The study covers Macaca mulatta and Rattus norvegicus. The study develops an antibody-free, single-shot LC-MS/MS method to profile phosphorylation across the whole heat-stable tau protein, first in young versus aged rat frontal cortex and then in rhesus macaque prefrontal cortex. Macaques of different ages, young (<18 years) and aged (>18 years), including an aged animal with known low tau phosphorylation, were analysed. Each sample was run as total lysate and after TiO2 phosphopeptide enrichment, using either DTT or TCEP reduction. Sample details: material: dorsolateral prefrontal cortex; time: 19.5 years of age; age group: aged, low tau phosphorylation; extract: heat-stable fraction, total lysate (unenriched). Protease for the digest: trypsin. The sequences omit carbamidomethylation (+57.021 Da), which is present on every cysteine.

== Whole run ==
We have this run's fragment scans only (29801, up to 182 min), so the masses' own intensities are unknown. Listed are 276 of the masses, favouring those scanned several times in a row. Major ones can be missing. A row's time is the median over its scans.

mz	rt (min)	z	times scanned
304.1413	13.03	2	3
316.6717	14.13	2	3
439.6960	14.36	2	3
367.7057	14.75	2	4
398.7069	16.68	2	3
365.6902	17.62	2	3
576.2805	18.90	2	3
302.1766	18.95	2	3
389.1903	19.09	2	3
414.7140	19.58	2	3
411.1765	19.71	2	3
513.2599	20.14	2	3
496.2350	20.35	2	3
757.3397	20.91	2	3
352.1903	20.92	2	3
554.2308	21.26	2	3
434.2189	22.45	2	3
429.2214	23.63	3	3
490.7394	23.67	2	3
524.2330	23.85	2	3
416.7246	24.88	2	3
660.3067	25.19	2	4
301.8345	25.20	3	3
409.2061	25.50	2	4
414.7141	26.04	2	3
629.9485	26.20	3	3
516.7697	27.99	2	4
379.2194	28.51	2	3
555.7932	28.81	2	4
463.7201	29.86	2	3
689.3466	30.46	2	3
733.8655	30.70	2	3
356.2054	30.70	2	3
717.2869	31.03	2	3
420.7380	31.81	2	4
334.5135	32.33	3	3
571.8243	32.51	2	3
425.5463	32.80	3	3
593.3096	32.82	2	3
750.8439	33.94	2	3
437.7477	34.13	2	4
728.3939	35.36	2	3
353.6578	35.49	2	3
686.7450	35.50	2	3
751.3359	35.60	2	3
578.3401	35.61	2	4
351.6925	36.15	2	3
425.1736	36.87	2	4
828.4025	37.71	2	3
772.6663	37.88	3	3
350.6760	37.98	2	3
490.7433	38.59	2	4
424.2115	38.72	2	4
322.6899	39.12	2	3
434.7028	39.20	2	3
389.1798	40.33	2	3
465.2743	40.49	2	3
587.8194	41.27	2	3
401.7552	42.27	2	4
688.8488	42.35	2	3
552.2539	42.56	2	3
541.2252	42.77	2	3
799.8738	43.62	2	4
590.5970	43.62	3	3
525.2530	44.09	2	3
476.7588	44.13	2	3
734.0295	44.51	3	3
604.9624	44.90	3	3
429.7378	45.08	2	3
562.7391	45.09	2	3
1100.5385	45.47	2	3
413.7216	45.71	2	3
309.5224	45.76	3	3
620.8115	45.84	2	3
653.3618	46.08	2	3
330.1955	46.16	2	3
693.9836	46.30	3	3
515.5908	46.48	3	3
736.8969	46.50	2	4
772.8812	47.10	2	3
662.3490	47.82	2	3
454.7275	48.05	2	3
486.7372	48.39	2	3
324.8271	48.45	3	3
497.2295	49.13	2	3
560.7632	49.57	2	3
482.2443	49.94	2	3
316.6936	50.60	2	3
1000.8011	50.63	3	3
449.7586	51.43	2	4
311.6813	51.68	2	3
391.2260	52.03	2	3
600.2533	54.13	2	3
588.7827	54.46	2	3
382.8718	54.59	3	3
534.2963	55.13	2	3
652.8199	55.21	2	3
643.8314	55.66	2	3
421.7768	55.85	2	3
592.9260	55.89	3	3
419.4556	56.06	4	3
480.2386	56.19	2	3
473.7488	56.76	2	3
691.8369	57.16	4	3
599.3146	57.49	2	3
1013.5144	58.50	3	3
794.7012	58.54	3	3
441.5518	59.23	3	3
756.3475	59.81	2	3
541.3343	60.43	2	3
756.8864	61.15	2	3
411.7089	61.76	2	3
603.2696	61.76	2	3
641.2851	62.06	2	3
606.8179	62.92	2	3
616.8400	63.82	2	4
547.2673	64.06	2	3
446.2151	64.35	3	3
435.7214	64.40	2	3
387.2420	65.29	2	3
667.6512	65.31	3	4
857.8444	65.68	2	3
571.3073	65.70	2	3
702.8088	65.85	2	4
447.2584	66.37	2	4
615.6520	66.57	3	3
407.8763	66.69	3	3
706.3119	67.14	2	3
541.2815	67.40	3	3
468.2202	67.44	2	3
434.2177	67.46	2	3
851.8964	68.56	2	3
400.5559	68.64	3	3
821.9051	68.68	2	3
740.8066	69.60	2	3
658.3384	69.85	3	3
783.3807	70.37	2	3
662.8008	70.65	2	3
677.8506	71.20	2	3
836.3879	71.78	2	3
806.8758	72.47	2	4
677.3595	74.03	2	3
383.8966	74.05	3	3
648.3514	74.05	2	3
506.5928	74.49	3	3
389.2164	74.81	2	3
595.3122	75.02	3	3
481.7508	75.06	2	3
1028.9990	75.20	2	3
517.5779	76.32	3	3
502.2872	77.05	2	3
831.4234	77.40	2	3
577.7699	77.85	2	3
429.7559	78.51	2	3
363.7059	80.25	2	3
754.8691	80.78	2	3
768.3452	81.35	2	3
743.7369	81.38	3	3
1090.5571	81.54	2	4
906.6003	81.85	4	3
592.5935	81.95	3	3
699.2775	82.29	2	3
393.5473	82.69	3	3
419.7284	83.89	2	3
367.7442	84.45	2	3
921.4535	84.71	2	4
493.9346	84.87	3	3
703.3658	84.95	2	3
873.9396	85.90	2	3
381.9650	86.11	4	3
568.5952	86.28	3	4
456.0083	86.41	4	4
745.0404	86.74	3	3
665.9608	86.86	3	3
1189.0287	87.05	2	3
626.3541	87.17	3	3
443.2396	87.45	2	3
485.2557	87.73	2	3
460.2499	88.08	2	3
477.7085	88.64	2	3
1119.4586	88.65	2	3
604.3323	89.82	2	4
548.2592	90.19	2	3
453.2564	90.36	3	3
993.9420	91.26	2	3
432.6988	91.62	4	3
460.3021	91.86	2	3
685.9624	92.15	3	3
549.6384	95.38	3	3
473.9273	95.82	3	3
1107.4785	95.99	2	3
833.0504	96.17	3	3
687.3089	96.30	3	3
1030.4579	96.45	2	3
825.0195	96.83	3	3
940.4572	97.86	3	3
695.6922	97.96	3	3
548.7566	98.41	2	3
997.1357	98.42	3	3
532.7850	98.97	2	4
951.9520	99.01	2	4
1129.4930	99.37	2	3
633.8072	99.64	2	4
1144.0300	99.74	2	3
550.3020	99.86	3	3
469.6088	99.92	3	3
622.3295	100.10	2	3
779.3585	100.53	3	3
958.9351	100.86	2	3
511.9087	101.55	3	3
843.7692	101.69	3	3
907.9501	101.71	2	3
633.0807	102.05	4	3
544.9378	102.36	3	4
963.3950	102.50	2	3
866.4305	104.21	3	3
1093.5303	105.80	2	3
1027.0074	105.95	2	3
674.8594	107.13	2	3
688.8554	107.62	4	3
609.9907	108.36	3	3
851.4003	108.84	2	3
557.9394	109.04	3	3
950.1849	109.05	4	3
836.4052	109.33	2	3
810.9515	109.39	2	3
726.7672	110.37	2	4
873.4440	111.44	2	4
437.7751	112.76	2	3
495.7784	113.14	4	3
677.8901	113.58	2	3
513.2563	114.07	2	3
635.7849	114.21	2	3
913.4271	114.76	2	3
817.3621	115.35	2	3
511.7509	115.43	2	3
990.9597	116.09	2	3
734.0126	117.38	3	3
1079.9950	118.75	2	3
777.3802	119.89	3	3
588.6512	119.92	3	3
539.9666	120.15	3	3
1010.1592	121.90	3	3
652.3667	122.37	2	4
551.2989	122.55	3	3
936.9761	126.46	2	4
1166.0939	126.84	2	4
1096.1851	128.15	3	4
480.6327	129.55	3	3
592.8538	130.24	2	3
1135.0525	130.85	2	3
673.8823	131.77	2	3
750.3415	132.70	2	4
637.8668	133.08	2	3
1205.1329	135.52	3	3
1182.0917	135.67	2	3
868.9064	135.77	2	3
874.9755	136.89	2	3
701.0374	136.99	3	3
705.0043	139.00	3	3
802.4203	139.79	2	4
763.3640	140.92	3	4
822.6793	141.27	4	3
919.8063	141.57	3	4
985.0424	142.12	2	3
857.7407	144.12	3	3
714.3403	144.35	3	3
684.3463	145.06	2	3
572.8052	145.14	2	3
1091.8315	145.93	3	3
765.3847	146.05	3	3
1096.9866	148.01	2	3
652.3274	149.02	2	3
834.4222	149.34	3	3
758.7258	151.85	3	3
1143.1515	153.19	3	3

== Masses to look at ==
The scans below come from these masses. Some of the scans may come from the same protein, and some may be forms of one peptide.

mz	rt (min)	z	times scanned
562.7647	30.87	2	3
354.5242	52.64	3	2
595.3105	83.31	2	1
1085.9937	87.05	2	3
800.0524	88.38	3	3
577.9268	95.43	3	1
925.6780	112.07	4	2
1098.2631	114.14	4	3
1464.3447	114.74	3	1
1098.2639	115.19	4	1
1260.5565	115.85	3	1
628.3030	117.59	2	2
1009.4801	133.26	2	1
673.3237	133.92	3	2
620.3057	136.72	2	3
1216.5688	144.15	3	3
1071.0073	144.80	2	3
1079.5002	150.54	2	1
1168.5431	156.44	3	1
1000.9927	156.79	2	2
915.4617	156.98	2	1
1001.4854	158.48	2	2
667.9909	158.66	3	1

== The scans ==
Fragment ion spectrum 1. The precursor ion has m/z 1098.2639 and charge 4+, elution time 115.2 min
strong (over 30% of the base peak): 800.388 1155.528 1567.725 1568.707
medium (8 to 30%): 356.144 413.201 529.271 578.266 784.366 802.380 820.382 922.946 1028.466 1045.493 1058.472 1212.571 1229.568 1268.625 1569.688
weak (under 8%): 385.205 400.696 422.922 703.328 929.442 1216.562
First choice: EFQTGKEPQPSPPAQETGYSTLAQSYPSDLPEEPSSPQER - probable, 90%
Peak assignments: 356.144 -> internal PEE; 400.696 -> y7++; 413.201 -> internal PSDL; 529.271 -> y4+; 578.266 -> y10++; 703.328 -> y6+; 784.366 -> y14++; 800.388 -> y7+; 802.380 -> b7-H2O+; 820.382 -> b7+; 929.442 -> y8+; 1028.466 -> b9-NH3+; 1045.493 -> b9+; 1058.472 -> y9+; 1155.528 -> y10+; 1212.571 -> b11-NH3+; 1229.568 -> b11+; 1268.625 -> y11+; 1567.725 -> y14+

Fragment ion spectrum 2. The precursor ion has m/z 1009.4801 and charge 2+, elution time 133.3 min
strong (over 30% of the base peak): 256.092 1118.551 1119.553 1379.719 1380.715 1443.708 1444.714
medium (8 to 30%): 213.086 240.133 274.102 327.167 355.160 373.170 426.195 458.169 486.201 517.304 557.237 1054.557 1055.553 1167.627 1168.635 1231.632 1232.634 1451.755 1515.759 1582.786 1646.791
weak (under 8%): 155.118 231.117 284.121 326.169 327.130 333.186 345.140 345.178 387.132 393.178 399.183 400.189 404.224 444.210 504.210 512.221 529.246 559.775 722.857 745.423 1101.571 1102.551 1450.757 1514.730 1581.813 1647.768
First choice: N(deam)GTVMAPDLPEM(ox)LDLAGTR - probable, 95%
Peak assignments: 256.092 -> b3-H2O+; 274.102 -> b3+; 284.121 -> internal APD; 326.169 -> internal PDL; 333.186 -> y3+; 355.160 -> b4-H2O+; 373.170 -> b4+; 404.224 -> y4+; 486.201 -> b5-H2O+; 504.210 -> b5+; 517.304 -> y5+; 557.237 -> b6-H2O+; 559.775 -> y10++; 745.423 -> y7+; 1118.551 -> y10+; 1119.553 -> y10+ isotope; 1167.627 -> y11-CH4SO+; 1168.635 -> y11-CH4SO+ isotope; 1231.632 -> y11+; 1232.634 -> y11+ isotope; 1379.719 -> y13-CH4SO+; 1443.708 -> y13+; 1514.730 -> y14+

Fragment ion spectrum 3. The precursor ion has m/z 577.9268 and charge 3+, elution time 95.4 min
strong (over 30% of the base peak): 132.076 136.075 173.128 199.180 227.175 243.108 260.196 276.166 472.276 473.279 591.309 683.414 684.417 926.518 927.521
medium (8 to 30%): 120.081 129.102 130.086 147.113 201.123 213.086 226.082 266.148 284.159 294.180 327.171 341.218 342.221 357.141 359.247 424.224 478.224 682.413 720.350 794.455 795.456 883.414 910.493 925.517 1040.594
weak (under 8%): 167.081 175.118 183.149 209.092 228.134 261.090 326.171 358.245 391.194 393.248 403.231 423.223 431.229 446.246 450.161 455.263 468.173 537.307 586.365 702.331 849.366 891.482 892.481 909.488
First choice: SIEPGSDYYELSDTR - confident, 99%
Peak assignments: 136.075 -> imm(Y); 173.128 -> a2+; 175.118 -> y1+; 201.123 -> b2+; 276.166 -> y2+; 357.141 -> internal PGSD; 391.194 -> y3+; 478.224 -> y4+; 591.309 -> y5+; 720.350 -> y6+; 849.366 -> b8+; 883.414 -> y7+

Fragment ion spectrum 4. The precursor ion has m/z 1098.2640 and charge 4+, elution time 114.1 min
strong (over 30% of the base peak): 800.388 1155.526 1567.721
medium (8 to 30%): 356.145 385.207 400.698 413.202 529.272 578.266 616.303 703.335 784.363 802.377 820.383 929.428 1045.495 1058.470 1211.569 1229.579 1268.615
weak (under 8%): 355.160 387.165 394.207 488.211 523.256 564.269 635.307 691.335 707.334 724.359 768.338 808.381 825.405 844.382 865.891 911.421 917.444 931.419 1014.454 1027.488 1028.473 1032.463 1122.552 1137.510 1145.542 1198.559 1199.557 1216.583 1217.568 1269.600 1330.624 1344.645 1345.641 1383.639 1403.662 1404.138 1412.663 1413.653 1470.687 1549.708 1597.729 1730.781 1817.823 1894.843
The same precursor as scan 1. Shared peaks include scan 1's y7++, y8+, y9+, y10+, y10++, y11+, y14+ and y14++.
First choice: EFQTGKEPQPSPPAQETGYSTLAQSYPSDLPEEPSSPQER - probable, 90%
Peak assignments: 355.160 -> internal EPQ; 356.145 -> internal PEE; 387.165 -> b3-H2O+; 394.207 -> internal PPAQ; 400.698 -> y7++; 413.202 -> internal PSDL; 488.211 -> b4-H2O+; 523.256 -> b9++; 529.272 -> y4+; 578.266 -> y10++; 616.303 -> y5+; 691.335 -> b6+; 703.335 -> y6+; 784.363 -> y14++; 800.388 -> y7+; 802.377 -> b7-H2O+; 820.383 -> b7+; 865.891 -> y15++; 911.421 -> y8-H2O+; 917.444 -> b8+; 929.428 -> y8+; 1027.488 -> b9-H2O+; 1028.473 -> b9-NH3+; 1045.495 -> b9+; 1058.470 -> y9+; 1137.510 -> y10-H2O+; 1155.526 -> y10+; 1211.569 -> b11-H2O+; 1229.579 -> b11+; 1268.615 -> y11+; 1330.624 -> b25++; 1383.639 -> y12+; 1549.708 -> y14-H2O+; 1567.721 -> y14+; 1730.781 -> y15+; 1817.823 -> y16+

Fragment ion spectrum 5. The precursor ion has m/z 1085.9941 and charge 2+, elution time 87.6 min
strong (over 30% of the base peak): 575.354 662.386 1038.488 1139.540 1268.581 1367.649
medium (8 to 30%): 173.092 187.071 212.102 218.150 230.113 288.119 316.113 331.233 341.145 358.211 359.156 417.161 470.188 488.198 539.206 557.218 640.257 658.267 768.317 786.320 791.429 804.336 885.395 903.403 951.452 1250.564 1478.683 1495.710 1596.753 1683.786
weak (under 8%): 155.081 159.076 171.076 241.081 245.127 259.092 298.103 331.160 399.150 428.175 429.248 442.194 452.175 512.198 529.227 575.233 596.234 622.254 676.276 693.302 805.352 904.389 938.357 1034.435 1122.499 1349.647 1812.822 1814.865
First choice: ATGEESTQVETSCESPFLAK - confident, 99%
Peak assignments: 155.081 -> b2-H2O+; 159.076 -> internal TG; 173.092 -> b2+; 187.071 -> internal GE; 212.102 -> b3-H2O+; 218.150 -> y2+; 230.113 -> b3+; 241.081 -> internal EE-H2O; 245.127 -> internal PF; 259.092 -> internal EE; 288.119 -> internal TGE; 298.103 -> internal GEE-H2O; 316.113 -> internal GEE; 331.160 -> a4+; 331.233 -> y3+; 341.145 -> b4-H2O+; 358.211 -> internal PFL; 359.156 -> b4+; 417.161 -> internal TGEE; 429.248 -> internal PFLA; 470.188 -> b5-H2O+; 488.198 -> b5+; 557.218 -> b6-H2O+; 575.233 -> b6+; 575.354 -> y5+; 658.267 -> b7-H2O+; 662.386 -> y6+; 676.276 -> b7+; 786.320 -> b8-H2O+; 791.429 -> y7+; 804.336 -> b8+; 885.395 -> b9-H2O+; 903.403 -> b9+; 951.452 -> y8+; 1038.488 -> y9+; 1139.540 -> y10+; 1250.564 -> y11-H2O+; 1268.581 -> y11+; 1349.647 -> y12-H2O+; 1367.649 -> y12+; 1478.683 -> y13-NH3+; 1495.710 -> y13+; 1596.753 -> y14+; 1683.786 -> y15+; 1812.822 -> y16+

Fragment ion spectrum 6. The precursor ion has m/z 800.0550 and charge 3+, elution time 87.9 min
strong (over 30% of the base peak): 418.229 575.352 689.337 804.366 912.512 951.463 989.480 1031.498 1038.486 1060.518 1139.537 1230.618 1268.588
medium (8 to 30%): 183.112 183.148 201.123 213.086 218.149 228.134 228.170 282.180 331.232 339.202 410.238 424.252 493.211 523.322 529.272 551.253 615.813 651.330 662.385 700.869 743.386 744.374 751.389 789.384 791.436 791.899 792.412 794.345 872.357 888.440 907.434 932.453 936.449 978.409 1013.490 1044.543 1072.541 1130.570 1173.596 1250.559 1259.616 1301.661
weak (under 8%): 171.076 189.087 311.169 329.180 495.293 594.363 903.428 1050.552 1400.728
Relative to scan 5, the neutral mass is about 227.17 Da heavier. Recurring here: scan 5's y3+, y5+, y6+, y7+, y8+, y9+, y10+ and y11+. Shifted by that mass: scan 5's b7+ to 903.428 (b9+ here), b8+ to 1031.498 (b10+ here), b9+ to 1130.570 (b11+ here).
First choice: VKATGEESTQVETSCESPFLAK - confident, 99%
Peak assignments: 201.123 -> y2-NH3+; 218.149 -> y2+; 228.170 -> b2+; 282.180 -> b3-NH3+; 311.169 -> internal TQV-H2O; 329.180 -> internal TQV; 331.232 -> y3+; 575.352 -> y5+; 662.385 -> y6+; 791.436 -> y7+; 804.366 -> b15++; 903.428 -> b9+; 951.463 -> y8+; 1013.490 -> b10-H2O+; 1031.498 -> b10+; 1038.486 -> y9+; 1130.570 -> b11+; 1139.537 -> y10+; 1250.559 -> y11-H2O+; 1259.616 -> b12+; 1268.588 -> y11+

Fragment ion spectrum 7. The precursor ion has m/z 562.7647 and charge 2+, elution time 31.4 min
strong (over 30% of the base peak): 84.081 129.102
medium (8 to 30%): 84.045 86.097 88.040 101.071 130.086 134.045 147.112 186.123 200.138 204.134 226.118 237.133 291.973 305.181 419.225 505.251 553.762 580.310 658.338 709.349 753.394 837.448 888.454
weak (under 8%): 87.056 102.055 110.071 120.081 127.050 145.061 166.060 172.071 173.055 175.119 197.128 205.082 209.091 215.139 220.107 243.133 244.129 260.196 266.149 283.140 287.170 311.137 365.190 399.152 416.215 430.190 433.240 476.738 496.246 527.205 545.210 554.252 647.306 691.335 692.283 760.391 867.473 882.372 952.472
First choice: N(deam)GDKEFQTGK - confident, 99%
Peak assignments: 84.045 -> imm(E-H2O); 84.081 -> imm(K-NH3); 88.040 -> a1+; 101.071 -> imm(Q); 102.055 -> imm(E); 120.081 -> imm(F); 129.102 -> y1-H2O+; 130.086 -> y1-NH3+; 145.061 -> a2+; 147.112 -> y1+; 173.055 -> b2+; 186.123 -> y2-H2O+; 204.134 -> y2+; 244.129 -> internal DK; 287.170 -> y3-H2O+; 305.181 -> y3+; 399.152 -> b4-NH3+; 416.215 -> y4-NH3+; 419.225 -> y7++; 430.190 -> internal GDKE; 433.240 -> y4+; 476.738 -> y8++; 496.246 -> y9-H2O++; 505.251 -> y9++; 527.205 -> b5-H2O+; 553.762 -> parent-H2O++; 554.252 -> parent-NH3++; 580.310 -> y5+; 691.335 -> y6-H2O+; 692.283 -> b6+; 709.349 -> y6+; 837.448 -> y7+; 952.472 -> y8+

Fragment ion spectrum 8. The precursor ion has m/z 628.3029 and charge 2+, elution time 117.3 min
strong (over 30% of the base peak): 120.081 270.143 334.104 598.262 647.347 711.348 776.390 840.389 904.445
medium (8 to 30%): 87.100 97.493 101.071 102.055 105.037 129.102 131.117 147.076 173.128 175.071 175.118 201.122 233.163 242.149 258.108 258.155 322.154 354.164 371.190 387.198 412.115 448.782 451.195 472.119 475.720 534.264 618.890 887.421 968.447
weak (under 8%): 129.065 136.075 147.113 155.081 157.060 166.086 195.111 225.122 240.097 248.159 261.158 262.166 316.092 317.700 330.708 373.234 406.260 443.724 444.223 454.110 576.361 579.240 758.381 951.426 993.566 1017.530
First choice: SSIQELFEM(ox)R - confident, 99%
Peak assignments: 101.071 -> imm(Q); 102.055 -> imm(E); 120.081 -> imm(F); 147.076 -> a2+; 157.060 -> b2-H2O+; 175.071 -> b2+; 175.118 -> y1+; 258.155 -> y2-CH4SO+; 270.143 -> b3-H2O+; 322.154 -> y2+; 371.190 -> internal IQE; 387.198 -> y3-CH4SO+; 451.195 -> y3+; 475.720 -> y7-H2O++; 534.264 -> y4-CH4SO+; 598.262 -> y4+; 647.347 -> y5-CH4SO+; 711.348 -> y5+; 776.390 -> y6-CH4SO+; 840.389 -> y6+; 904.445 -> y7-CH4SO+; 951.426 -> y7-NH3+; 968.447 -> y7+; 1017.530 -> y8-CH4SO+

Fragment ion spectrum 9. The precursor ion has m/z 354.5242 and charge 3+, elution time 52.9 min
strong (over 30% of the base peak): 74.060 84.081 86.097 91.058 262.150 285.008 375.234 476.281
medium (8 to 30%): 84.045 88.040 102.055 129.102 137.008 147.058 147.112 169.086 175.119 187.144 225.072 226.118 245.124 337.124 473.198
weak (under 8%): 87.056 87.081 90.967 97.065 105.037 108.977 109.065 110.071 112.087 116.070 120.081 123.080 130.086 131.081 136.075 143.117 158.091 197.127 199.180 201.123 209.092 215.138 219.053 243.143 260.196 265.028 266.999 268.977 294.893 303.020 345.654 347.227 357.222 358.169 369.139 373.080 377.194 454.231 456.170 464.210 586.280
First choice: NKDDLTLSR - confident, 99%
Peak assignments: 74.060 -> imm(T); 84.081 -> imm(K-NH3); 86.097 -> imm(L/I); 87.056 -> a1+; 88.040 -> imm(D); 112.087 -> imm(R-NH3); 158.091 -> y1-NH3+; 175.119 -> y1+; 187.144 -> internal LT-CO; 197.127 -> internal LT-H2O; 201.123 -> internal LS; 215.138 -> internal LT; 226.118 -> b2-NH3+; 243.143 -> b2+; 245.124 -> y2-NH3+; 262.150 -> y2+; 357.222 -> y3-H2O+; 358.169 -> b3+; 375.234 -> y3+; 456.170 -> b4-NH3+; 473.198 -> b4+; 476.281 -> y4+; 586.280 -> b5+

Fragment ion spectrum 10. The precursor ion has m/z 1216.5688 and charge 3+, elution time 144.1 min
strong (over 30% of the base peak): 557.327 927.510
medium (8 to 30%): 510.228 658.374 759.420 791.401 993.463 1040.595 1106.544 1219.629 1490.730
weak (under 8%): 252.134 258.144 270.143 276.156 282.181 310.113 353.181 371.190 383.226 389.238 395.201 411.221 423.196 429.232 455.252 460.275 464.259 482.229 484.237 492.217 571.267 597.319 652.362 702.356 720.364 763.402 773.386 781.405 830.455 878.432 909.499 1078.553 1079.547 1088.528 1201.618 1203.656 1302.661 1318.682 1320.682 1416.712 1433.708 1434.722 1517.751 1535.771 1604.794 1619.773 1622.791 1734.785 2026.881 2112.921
First choice: GHDLSPLASDILTNTSGSM(ox)DEGDDYLPATTPALEK - confident, 99%
Peak assignments: 252.134 -> internal PAT-H2O; 258.144 -> y2-H2O+; 270.143 -> internal PAT; 276.156 -> y2+; 282.181 -> internal PLA; 310.113 -> b3+; 371.190 -> internal PATT; 383.226 -> internal LPAT; 389.238 -> y3+; 395.201 -> a4+; 411.221 -> internal PALE; 423.196 -> b4+; 429.232 -> internal SDIL; 455.252 -> y9-H2O++; 460.275 -> y4+; 464.259 -> y9++; 484.237 -> internal PLASD; 492.217 -> b5-H2O+; 510.228 -> b5+; 557.327 -> y5+; 597.319 -> internal PLASDI; 658.374 -> y6+; 702.356 -> b7-H2O+; 720.364 -> b7+; 759.420 -> y7+; 763.402 -> a8+; 773.386 -> b8-H2O+; 791.401 -> b8+; 830.455 -> y8+; 878.432 -> b9+; 909.499 -> y9-H2O+; 927.510 -> y9+; 993.463 -> b10+; 1040.595 -> y10+; 1078.553 -> a11+; 1079.547 -> a11+ isotope; 1088.528 -> b11-H2O+; 1106.544 -> b11+; 1201.618 -> b12-H2O+; 1203.656 -> y11+; 1219.629 -> b12+; 1302.661 -> b13-H2O+; 1318.682 -> y12+; 1320.682 -> b13+; 1416.712 -> b14-H2O+; 1433.708 -> y13+; 1434.722 -> b14+; 1490.730 -> y14+; 1517.751 -> b15-H2O+; 1535.771 -> b15+; 1604.794 -> b16-H2O+; 1619.773 -> y15+; 1622.791 -> b16+; 1734.785 -> y16+; 2112.921 -> y20+

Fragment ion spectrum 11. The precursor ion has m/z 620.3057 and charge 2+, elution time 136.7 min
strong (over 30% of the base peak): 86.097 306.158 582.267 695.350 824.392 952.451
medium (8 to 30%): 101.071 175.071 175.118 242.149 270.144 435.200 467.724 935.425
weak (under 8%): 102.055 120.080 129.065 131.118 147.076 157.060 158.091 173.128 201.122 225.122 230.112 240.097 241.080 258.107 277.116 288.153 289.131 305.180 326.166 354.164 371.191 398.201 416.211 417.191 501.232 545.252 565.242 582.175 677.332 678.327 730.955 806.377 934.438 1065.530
Against scan 8, the neutral mass is about 15.99 Da lighter. The peaks in common include that scan's b2+ and y1+. Moved by the same mass: scan 8's y2+ to 306.158, y3+ to 435.200, y4+ to 582.267, y5+ to 695.350, y6+ to 824.392.
First choice: SSIQELFEMR - confident, 99%
Peak assignments: 86.097 -> imm(L/I); 101.071 -> imm(Q); 102.055 -> imm(E); 120.080 -> imm(F); 147.076 -> a2+; 157.060 -> b2-H2O+; 158.091 -> y1-NH3+; 173.128 -> internal SI-CO; 175.071 -> b2+; 175.118 -> y1+; 201.122 -> internal SI; 230.112 -> internal QE-CO; 240.097 -> internal QE-H2O; 242.149 -> internal IQ; 258.107 -> internal QE; 270.144 -> b3-H2O+; 277.116 -> internal FE; 288.153 -> b3+; 289.131 -> y2-NH3+; 306.158 -> y2+; 371.191 -> internal IQE; 398.201 -> b4-H2O+; 416.211 -> b4+; 417.191 -> y3-H2O+; 435.200 -> y3+; 467.724 -> y7-H2O++; 545.252 -> b5+; 565.242 -> y4-NH3+; 582.267 -> y4+; 678.327 -> y5-NH3+; 695.350 -> y5+; 806.377 -> y6-H2O+; 824.392 -> y6+; 934.438 -> b8+; 935.425 -> y7-NH3+; 952.451 -> y7+; 1065.530 -> y8+

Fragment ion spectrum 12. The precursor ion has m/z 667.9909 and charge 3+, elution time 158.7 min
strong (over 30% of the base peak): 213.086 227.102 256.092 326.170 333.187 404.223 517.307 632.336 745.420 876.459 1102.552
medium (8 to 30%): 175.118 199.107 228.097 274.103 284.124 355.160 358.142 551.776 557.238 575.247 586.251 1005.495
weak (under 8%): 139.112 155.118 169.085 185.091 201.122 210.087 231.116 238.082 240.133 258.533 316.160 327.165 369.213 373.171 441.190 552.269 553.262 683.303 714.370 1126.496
Against scan 2, the neutral mass is about 15.99 Da lighter. The peaks in common include scan 2's b3+, b4+, y3+, y4+, y5+ and y7+. Moved by the same mass, divided by the ion's charge: that scan's y10+ to 1102.552, y10++ to 551.776.
First choice: N(deam)GTVMAPDLPEMLDLAGTR - confident, 98%
Peak assignments: 175.118 -> y1+; 185.091 -> internal PD-CO; 199.107 -> internal PE-CO; 201.122 -> internal TV; 213.086 -> internal PD; 227.102 -> internal PE; 231.116 -> internal VM; 256.092 -> b3-H2O+; 274.103 -> b3+; 284.124 -> internal APD; 316.160 -> y3-NH3+; 326.170 -> internal PDL; 333.187 -> y3+; 355.160 -> b4-H2O+; 358.142 -> internal PEM; 373.171 -> b4+; 404.223 -> y4+; 517.307 -> y5+; 551.776 -> y10++; 557.238 -> b6-H2O+; 575.247 -> b6+; 586.251 -> internal PEMLD; 632.336 -> y6+; 683.303 -> internal PDLPEM; 714.370 -> y13++; 745.420 -> y7+; 876.459 -> y8+; 1005.495 -> y9+; 1102.552 -> y10+; 1126.496 -> b11+

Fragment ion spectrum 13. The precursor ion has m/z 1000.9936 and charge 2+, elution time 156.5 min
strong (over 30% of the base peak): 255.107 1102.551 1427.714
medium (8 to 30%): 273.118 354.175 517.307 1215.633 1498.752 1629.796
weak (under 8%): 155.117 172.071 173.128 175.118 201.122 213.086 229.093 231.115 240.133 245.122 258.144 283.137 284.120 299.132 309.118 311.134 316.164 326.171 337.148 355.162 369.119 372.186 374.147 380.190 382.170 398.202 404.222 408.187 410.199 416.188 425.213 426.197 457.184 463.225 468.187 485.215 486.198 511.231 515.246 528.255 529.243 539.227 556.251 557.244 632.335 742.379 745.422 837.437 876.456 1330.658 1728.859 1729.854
Relative to scan 12, this peptide measures about 0.98 Da lighter. Recurring here: that scan's y1+, y4+, y5+, y6+, y7+, y8+ and y10+. Shifted by that mass: scan 12's b3+ to 273.118, b4+ to 372.186.
First choice: NGTVMAPDLPEMLDLAGTR - confident, 99%
Peak assignments: 172.071 -> b2+; 173.128 -> internal TV-CO; 175.118 -> y1+; 201.122 -> internal TV; 213.086 -> internal PD; 231.115 -> internal VM; 240.133 -> internal GTV-H2O; 245.122 -> a3+; 255.107 -> b3-H2O+; 258.144 -> internal GTV; 273.118 -> b3+; 284.120 -> internal APD; 326.171 -> internal PDL; 354.175 -> b4-H2O+; 355.162 -> b4-NH3+; 372.186 -> b4+; 404.222 -> y4+; 485.215 -> b5-H2O+; 486.198 -> b5-NH3+; 517.307 -> y5+; 556.251 -> b6-H2O+; 632.335 -> y6+; 745.422 -> y7+; 876.456 -> y8+; 1102.551 -> y10+; 1215.633 -> y11+; 1330.658 -> y12+; 1427.714 -> y13+; 1498.752 -> y14+; 1629.796 -> y15+; 1728.859 -> y16+

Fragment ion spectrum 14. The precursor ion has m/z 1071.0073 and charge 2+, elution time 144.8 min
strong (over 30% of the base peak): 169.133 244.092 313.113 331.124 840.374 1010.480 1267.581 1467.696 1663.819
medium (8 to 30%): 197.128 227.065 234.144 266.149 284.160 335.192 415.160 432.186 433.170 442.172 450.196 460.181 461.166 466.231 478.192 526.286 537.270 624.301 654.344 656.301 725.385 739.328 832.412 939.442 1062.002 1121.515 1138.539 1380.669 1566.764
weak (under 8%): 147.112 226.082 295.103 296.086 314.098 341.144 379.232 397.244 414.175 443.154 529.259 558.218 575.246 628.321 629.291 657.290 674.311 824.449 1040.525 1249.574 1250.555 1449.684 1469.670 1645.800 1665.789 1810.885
First choice: QDSFPVSLEQAVTDSAMTSK - confident, 99%
Peak assignments: 147.112 -> y1+; 169.133 -> internal PV-CO; 197.128 -> internal PV; 226.082 -> b2-H2O+; 227.065 -> b2-NH3+; 234.144 -> y2+; 244.092 -> b2+; 266.149 -> internal PVS-H2O; 284.160 -> internal PVS; 313.113 -> b3-H2O+; 314.098 -> b3-NH3+; 331.124 -> b3+; 335.192 -> y3+; 397.244 -> internal PVSL; 450.196 -> a4+; 460.181 -> b4-H2O+; 461.166 -> b4-NH3+; 466.231 -> y4+; 478.192 -> b4+; 526.286 -> internal PVSLE; 537.270 -> y5+; 558.218 -> b5-NH3+; 575.246 -> b5+; 624.301 -> y6+; 654.344 -> internal PVSLEQ; 656.301 -> b6-H2O+; 657.290 -> b6-NH3+; 674.311 -> b6+; 739.328 -> y7+; 832.412 -> y16++; 840.374 -> y8+; 939.442 -> y9+; 1010.480 -> y10+; 1062.002 -> parent-H2O++; 1121.515 -> y11-NH3+; 1138.539 -> y11+; 1249.574 -> y12-H2O+; 1250.555 -> y12-NH3+; 1267.581 -> y12+; 1380.669 -> y13+; 1449.684 -> y14-H2O+; 1467.696 -> y14+; 1566.764 -> y15+; 1645.800 -> y16-H2O+; 1663.819 -> y16+; 1810.885 -> y17+

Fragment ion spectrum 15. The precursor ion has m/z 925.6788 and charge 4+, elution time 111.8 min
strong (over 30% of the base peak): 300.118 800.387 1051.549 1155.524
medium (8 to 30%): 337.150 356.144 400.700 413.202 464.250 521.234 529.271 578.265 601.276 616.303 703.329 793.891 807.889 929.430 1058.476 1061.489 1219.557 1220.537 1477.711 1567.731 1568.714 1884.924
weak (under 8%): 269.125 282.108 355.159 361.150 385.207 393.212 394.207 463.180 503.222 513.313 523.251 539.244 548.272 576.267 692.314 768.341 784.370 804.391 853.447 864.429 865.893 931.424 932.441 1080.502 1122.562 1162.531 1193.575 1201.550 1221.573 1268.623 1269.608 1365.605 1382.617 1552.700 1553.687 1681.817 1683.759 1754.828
Against scan 1, this peptide measures about 690.34 Da lighter. The peaks in common include that scan's y7++, y8+, y9+, y10+, y10++, y11+, y14+ and y14++. Shifted by that mass: that scan's b9+ to 355.159 (b3+ here).
First choice: EPQPSPPAQETGYSTLAQSYPSDLPEEPSSPQER - confident, 99%
Peak assignments: 282.108 -> internal PSD-H2O; 300.118 -> internal PSD; 337.150 -> b3-H2O+; 355.159 -> b3+; 356.144 -> internal PEE; 394.207 -> internal PPAQ; 400.700 -> y7++; 413.202 -> internal PSDL; 463.180 -> internal YPSD; 521.234 -> b5-H2O+; 523.251 -> internal PPAQE; 529.271 -> y4+; 539.244 -> b5+; 578.265 -> y10++; 616.303 -> y5+; 692.314 -> y12++; 703.329 -> y6+; 784.370 -> y14++; 800.387 -> y7+; 804.391 -> b8+; 865.893 -> y15++; 929.430 -> y8+; 932.441 -> b9+; 1058.476 -> y9+; 1061.489 -> b10+; 1155.524 -> y10+; 1162.531 -> b11+; 1201.550 -> b12-H2O+; 1219.557 -> b12+; 1268.623 -> y11+; 1365.605 -> b13-NH3+; 1382.617 -> b13+; 1552.700 -> b15-H2O+; 1553.687 -> b15-NH3+; 1567.731 -> y14+; 1683.759 -> b16+; 1754.828 -> b17+

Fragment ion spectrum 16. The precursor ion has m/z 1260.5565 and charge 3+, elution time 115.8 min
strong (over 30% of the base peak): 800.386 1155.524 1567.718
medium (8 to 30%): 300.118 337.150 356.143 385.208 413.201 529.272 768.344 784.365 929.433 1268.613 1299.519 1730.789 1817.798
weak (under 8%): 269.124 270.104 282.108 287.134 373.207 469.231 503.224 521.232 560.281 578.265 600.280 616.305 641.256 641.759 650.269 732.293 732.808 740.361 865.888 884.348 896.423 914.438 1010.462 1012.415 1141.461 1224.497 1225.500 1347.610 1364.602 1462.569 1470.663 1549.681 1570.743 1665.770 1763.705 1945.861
Relative to scan 15, the neutral mass is about 79.96 Da heavier. Recurring here: that scan's y7+, y8+, y10+, y10++, y11+, y14+, y14++ and y15++. Shifted by that mass: that scan's b8+ to 884.348, b9+ to 1012.415, b10+ to 1141.461, b12+ to 1299.519, b13+ to 1462.569.
First choice: EPQPS(ph)PPAQETGYSTLAQSYPSDLPEEPSSPQER - confident, 99%
Peak assignments: 282.108 -> internal PSD-H2O; 287.134 -> y2-NH3+; 300.118 -> internal PSD; 337.150 -> b3-H2O+; 356.143 -> internal PEE; 373.207 -> internal STLA; 413.201 -> internal PSDL; 469.231 -> internal LPEE; 521.232 -> b5-H3PO4+; 529.272 -> y4+; 578.265 -> y10++; 616.305 -> y5+; 784.365 -> y14++; 800.386 -> y7+; 865.888 -> y15++; 884.348 -> b8+; 914.438 -> b9-H3PO4+; 929.433 -> y8+; 1012.415 -> b9+; 1141.461 -> b10+; 1155.524 -> y10+; 1224.497 -> b11-H2O+; 1225.500 -> b11-NH3+; 1268.613 -> y11+; 1299.519 -> b12+; 1364.602 -> b13-H3PO4+; 1462.569 -> b13+; 1470.663 -> y13+; 1567.718 -> y14+; 1665.770 -> b16-H3PO4+; 1730.789 -> y15+; 1817.798 -> y16+; 1945.861 -> y17+

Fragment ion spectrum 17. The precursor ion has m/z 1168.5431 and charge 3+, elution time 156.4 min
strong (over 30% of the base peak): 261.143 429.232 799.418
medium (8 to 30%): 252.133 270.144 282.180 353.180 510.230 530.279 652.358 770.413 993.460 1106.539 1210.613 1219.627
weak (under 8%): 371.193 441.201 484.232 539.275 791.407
Compared with scan 10, this peptide measures about 144.08 Da lighter. The peaks in common include scan 10's b5+, b8+, b10+, b11+ and b12+.
First choice: GHDLSPLASDILTNTSGSMDEGDDYLPATTPALE - probable, 90%
Peak assignments: 252.133 -> internal PAT-H2O; 261.143 -> y2+; 270.144 -> internal PAT; 282.180 -> internal PLA; 371.193 -> internal PATT; 429.232 -> y4+; 510.230 -> b5+; 530.279 -> y5+; 791.407 -> b8+; 799.418 -> y8+; 993.460 -> b10+; 1106.539 -> b11+; 1219.627 -> b12+

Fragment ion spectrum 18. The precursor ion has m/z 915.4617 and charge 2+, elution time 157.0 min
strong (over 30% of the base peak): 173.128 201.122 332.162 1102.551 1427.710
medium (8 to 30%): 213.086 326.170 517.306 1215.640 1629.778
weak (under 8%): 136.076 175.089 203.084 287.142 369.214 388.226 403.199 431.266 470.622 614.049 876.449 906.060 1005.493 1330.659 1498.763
Relative to scan 13, the neutral mass is about 171.06 Da lighter. Shared peaks include scan 13's y5+, y8+, y10+, y11+, y12+, y13+, y14+ and y15+. Shifted by that mass: that scan's b4+ to 201.122 (b2+ here).
First choice: TVMAPDLPEMLDLAGTR - confident, 99%
Peak assignments: 173.128 -> a2+; 175.089 -> internal MA-CO; 201.122 -> b2+; 203.084 -> internal MA; 213.086 -> internal PD; 326.170 -> internal PDL; 332.162 -> b3+; 403.199 -> b4+; 517.306 -> y5+; 876.449 -> y8+; 1005.493 -> y9+; 1102.551 -> y10+; 1215.640 -> y11+; 1330.659 -> y12+; 1427.710 -> y13+; 1498.763 -> y14+; 1629.778 -> y15+

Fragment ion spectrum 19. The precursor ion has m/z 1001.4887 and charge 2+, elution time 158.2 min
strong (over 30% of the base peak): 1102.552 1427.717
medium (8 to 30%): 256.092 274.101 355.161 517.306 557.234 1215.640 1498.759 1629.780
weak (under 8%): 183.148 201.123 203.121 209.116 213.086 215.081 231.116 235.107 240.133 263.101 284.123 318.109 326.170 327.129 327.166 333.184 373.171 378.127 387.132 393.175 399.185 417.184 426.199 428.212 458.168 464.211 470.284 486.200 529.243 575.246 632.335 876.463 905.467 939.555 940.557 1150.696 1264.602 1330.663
The same neutral mass as scan 12, at another charge and at about the same time. Shared peaks include that scan's b3+, b4+, b6+, y3+, y5+, y6+, y8+ and y10+.
First choice: N(deam)GTVMAPDLPEMLDLAGTR - confident, 98%
Peak assignments: 201.123 -> internal TV; 203.121 -> internal VM-CO; 213.086 -> internal PD; 231.116 -> internal VM; 256.092 -> b3-H2O+; 274.101 -> b3+; 284.123 -> internal APD; 326.170 -> internal PDL; 333.184 -> y3+; 355.161 -> b4-H2O+; 373.171 -> b4+; 486.200 -> b5-H2O+; 517.306 -> y5+; 557.234 -> b6-H2O+; 575.246 -> b6+; 632.335 -> y6+; 876.463 -> y8+; 1102.552 -> y10+; 1215.640 -> y11+; 1330.663 -> y12+; 1427.717 -> y13+; 1498.759 -> y14+; 1629.780 -> y15+

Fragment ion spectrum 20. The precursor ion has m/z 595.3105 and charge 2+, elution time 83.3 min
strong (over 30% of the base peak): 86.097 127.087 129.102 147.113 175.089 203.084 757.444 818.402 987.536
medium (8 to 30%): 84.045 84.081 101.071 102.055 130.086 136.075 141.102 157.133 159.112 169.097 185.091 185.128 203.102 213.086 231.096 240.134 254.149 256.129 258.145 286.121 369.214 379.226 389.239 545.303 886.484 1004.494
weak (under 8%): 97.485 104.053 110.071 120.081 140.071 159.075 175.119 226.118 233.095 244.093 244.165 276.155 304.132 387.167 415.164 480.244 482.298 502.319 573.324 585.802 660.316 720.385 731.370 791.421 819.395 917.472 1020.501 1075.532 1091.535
First choice: AMTEPSALIEK - confident, 99%
Peak assignments: 84.045 -> imm(E-H2O); 84.081 -> imm(K-NH3); 86.097 -> imm(L/I); 102.055 -> imm(E); 104.053 -> imm(M); 129.102 -> y1-H2O+; 130.086 -> y1-NH3+; 147.113 -> y1+; 157.133 -> internal AL-CO; 159.075 -> internal SA; 175.089 -> a2+; 185.091 -> internal PS; 185.128 -> internal AL; 203.084 -> b2+; 203.102 -> internal TE-CO; 213.086 -> internal TE-H2O; 231.096 -> internal TE; 233.095 -> internal MT; 256.129 -> internal PSA; 258.145 -> y2-H2O+; 276.155 -> y2+; 286.121 -> b3-H2O+; 304.132 -> b3+; 369.214 -> internal PSAL; 379.226 -> y7++; 389.239 -> y3+; 415.164 -> b4-H2O+; 482.298 -> internal PSALI; 502.319 -> y4+; 757.444 -> y7+; 886.484 -> y8+; 987.536 -> y9+

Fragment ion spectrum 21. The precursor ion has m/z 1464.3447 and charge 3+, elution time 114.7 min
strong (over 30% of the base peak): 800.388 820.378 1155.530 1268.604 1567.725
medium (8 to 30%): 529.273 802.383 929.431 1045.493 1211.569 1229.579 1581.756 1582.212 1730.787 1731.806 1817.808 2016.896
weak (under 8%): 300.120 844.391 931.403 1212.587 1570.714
First choice: EFQTGKEPQPSPPAQETGYSTLAQSYPSDLPEEPSSPQER picked at isotope +1 - likely, 80% or EFQTGKEPQPSPPAQ(deam)ETGYSTLAQSYPSDLPEEPSSPQER - unlikely, 10%
A deamidated peptide is hard to tell from a heavier isotope of the unmodified one.
Peak assignments, taking the likeliest candidate: 300.120 -> internal PSD; 529.273 -> y4+; 800.388 -> y7+; 802.383 -> b7-H2O+; 820.378 -> b7+; 929.431 -> y8+; 1045.493 -> b9+; 1155.530 -> y10+; 1211.569 -> b11-H2O+; 1229.579 -> b11+; 1268.604 -> y11+; 1567.725 -> y14+; 1730.787 -> y15+; 1817.808 -> y16+; 2016.896 -> y18+

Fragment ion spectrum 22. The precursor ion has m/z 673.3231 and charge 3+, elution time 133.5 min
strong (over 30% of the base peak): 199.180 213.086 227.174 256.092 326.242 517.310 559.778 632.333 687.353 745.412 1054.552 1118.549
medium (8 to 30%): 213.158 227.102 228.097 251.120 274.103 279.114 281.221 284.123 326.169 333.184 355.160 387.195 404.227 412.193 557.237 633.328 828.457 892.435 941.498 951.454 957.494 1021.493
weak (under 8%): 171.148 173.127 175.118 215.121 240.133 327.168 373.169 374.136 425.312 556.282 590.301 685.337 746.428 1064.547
Same neutral mass as scan 2, at another charge and at about the same time. The peaks in common include that scan's b3+, b4+, y3+, y4+, y5+, y7+, y10+ and y10++.
First choice: N(deam)GTVMAPDLPEM(ox)LDLAGTR - probable, 90%
Peak assignments: 175.118 -> y1+; 256.092 -> b3-H2O+; 274.103 -> b3+; 284.123 -> internal APD; 326.169 -> internal PDL; 333.184 -> y3+; 355.160 -> b4-H2O+; 373.169 -> b4+; 374.136 -> internal PEM(ox); 387.195 -> y4-NH3+; 404.227 -> y4+; 517.310 -> y5+; 557.237 -> b6-H2O+; 559.778 -> y10++; 632.333 -> y6+; 745.412 -> y7+; 828.457 -> y8-CH4SO+; 957.494 -> y9-CH4SO+; 1021.493 -> y9+; 1054.552 -> y10-CH4SO+; 1118.549 -> y10+

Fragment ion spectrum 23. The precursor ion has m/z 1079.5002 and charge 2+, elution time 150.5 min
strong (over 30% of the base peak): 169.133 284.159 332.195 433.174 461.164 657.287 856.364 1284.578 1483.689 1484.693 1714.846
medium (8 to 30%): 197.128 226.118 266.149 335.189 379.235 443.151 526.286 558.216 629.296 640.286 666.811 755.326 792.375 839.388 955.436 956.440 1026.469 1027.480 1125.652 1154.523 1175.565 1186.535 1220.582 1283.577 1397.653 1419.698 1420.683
First choice: QDSFPVSLEQAVTDSAM(ox)TSK picked at isotope +1 - likely, 65% or Q(deam)DSFPVSLEQAVTDSAM(ox)TSK - unlikely, 15%
Peak assignments, taking the likeliest candidate: 266.149 -> internal PVS-H2O; 284.159 -> internal PVS; 335.189 -> y3+; 461.164 -> b4-NH3+; 526.286 -> internal PVSLE; 558.216 -> b5-NH3+; 640.286 -> y6+; 657.287 -> b6-NH3+; 755.326 -> y7+; 856.364 -> y8+; 955.436 -> y9+; 956.440 -> y9+ isotope; 1026.469 -> y10+; 1027.480 -> y10+ isotope; 1154.523 -> y11+; 1283.577 -> y12+; 1284.578 -> b12-NH3+; 1483.689 -> y14+; 1484.693 -> y14+ isotope

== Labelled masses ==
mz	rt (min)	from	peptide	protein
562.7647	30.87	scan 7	N(deam)GDKEFQTGK	Microtubule-associated protein (G7N8T0)
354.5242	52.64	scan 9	NKDDLTLSR	Microtubule-associated protein (G7N8T0)
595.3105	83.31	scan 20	AMTEPSALIEK	Microtubule-associated protein (G7N8T0)
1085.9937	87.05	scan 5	ATGEESTQVETSCESPFLAK	Microtubule-associated protein (G7N8T0)
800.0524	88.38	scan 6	VKATGEESTQVETSCESPFLAK	Microtubule-associated protein (G7N8T0)
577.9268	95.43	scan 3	SIEPGSDYYELSDTR	Microtubule-associated protein (G7N8T0)
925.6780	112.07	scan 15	EPQPSPPAQETGYSTLAQSYPSDLPEEPSSPQER	Microtubule-associated protein (G7N8T0)
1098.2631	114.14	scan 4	EFQTGKEPQPSPPAQETGYSTLAQSYPSDLPEEPSSPQER	Microtubule-associated protein (G7N8T0)
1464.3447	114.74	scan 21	EFQTGKEPQPSPPAQETGYSTLAQSYPSDLPEEPSSPQER picked at isotope +1 (uncertain)	Microtubule-associated protein (G7N8T0)
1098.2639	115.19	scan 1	EFQTGKEPQPSPPAQETGYSTLAQSYPSDLPEEPSSPQER	Microtubule-associated protein (G7N8T0)
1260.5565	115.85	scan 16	EPQPS(ph)PPAQETGYSTLAQSYPSDLPEEPSSPQER	Microtubule-associated protein (G7N8T0)
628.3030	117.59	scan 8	SSIQELFEM(ox)R	Microtubule-associated protein (G7N8T0)
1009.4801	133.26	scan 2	N(deam)GTVMAPDLPEM(ox)LDLAGTR	Microtubule-associated protein (G7N8T0)
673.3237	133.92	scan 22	N(deam)GTVMAPDLPEM(ox)LDLAGTR	Microtubule-associated protein (G7N8T0)
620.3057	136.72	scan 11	SSIQELFEMR	Microtubule-associated protein (G7N8T0)
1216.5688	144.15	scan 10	GHDLSPLASDILTNTSGSM(ox)DEGDDYLPATTPALEK	Microtubule-associated protein (G7N8T0)
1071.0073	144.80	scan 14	QDSFPVSLEQAVTDSAMTSK	Microtubule-associated protein (G7N8T0)
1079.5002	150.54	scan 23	QDSFPVSLEQAVTDSAM(ox)TSK picked at isotope +1 (uncertain)	Microtubule-associated protein (G7N8T0), if the peptide is right
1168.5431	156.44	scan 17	GHDLSPLASDILTNTSGSMDEGDDYLPATTPALE	Microtubule-associated protein (G7N8T0)
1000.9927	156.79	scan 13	NGTVMAPDLPEMLDLAGTR	Microtubule-associated protein (G7N8T0)
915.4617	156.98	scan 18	TVMAPDLPEMLDLAGTR	Microtubule-associated protein (G7N8T0)
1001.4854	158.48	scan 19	N(deam)GTVMAPDLPEMLDLAGTR	Microtubule-associated protein (G7N8T0)
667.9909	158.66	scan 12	N(deam)GTVMAPDLPEMLDLAGTR	Microtubule-associated protein (G7N8T0)

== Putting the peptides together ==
- Scans 1, 2, 3, 4, 5, 6, 7, 8, 9, 10, 11, 12, 13, 14, 15, 16, 17, 18, 19, 20, 21 and 22: 14 peptides of Microtubule-associated protein (EGK_04746, G7N8T0). These scans cover residues 496-515, 520-540, 585-599, 615-658, 677-685, 721-755, 772-793 and 798-816 of its 1827 residues. Scan 23 may belong here too.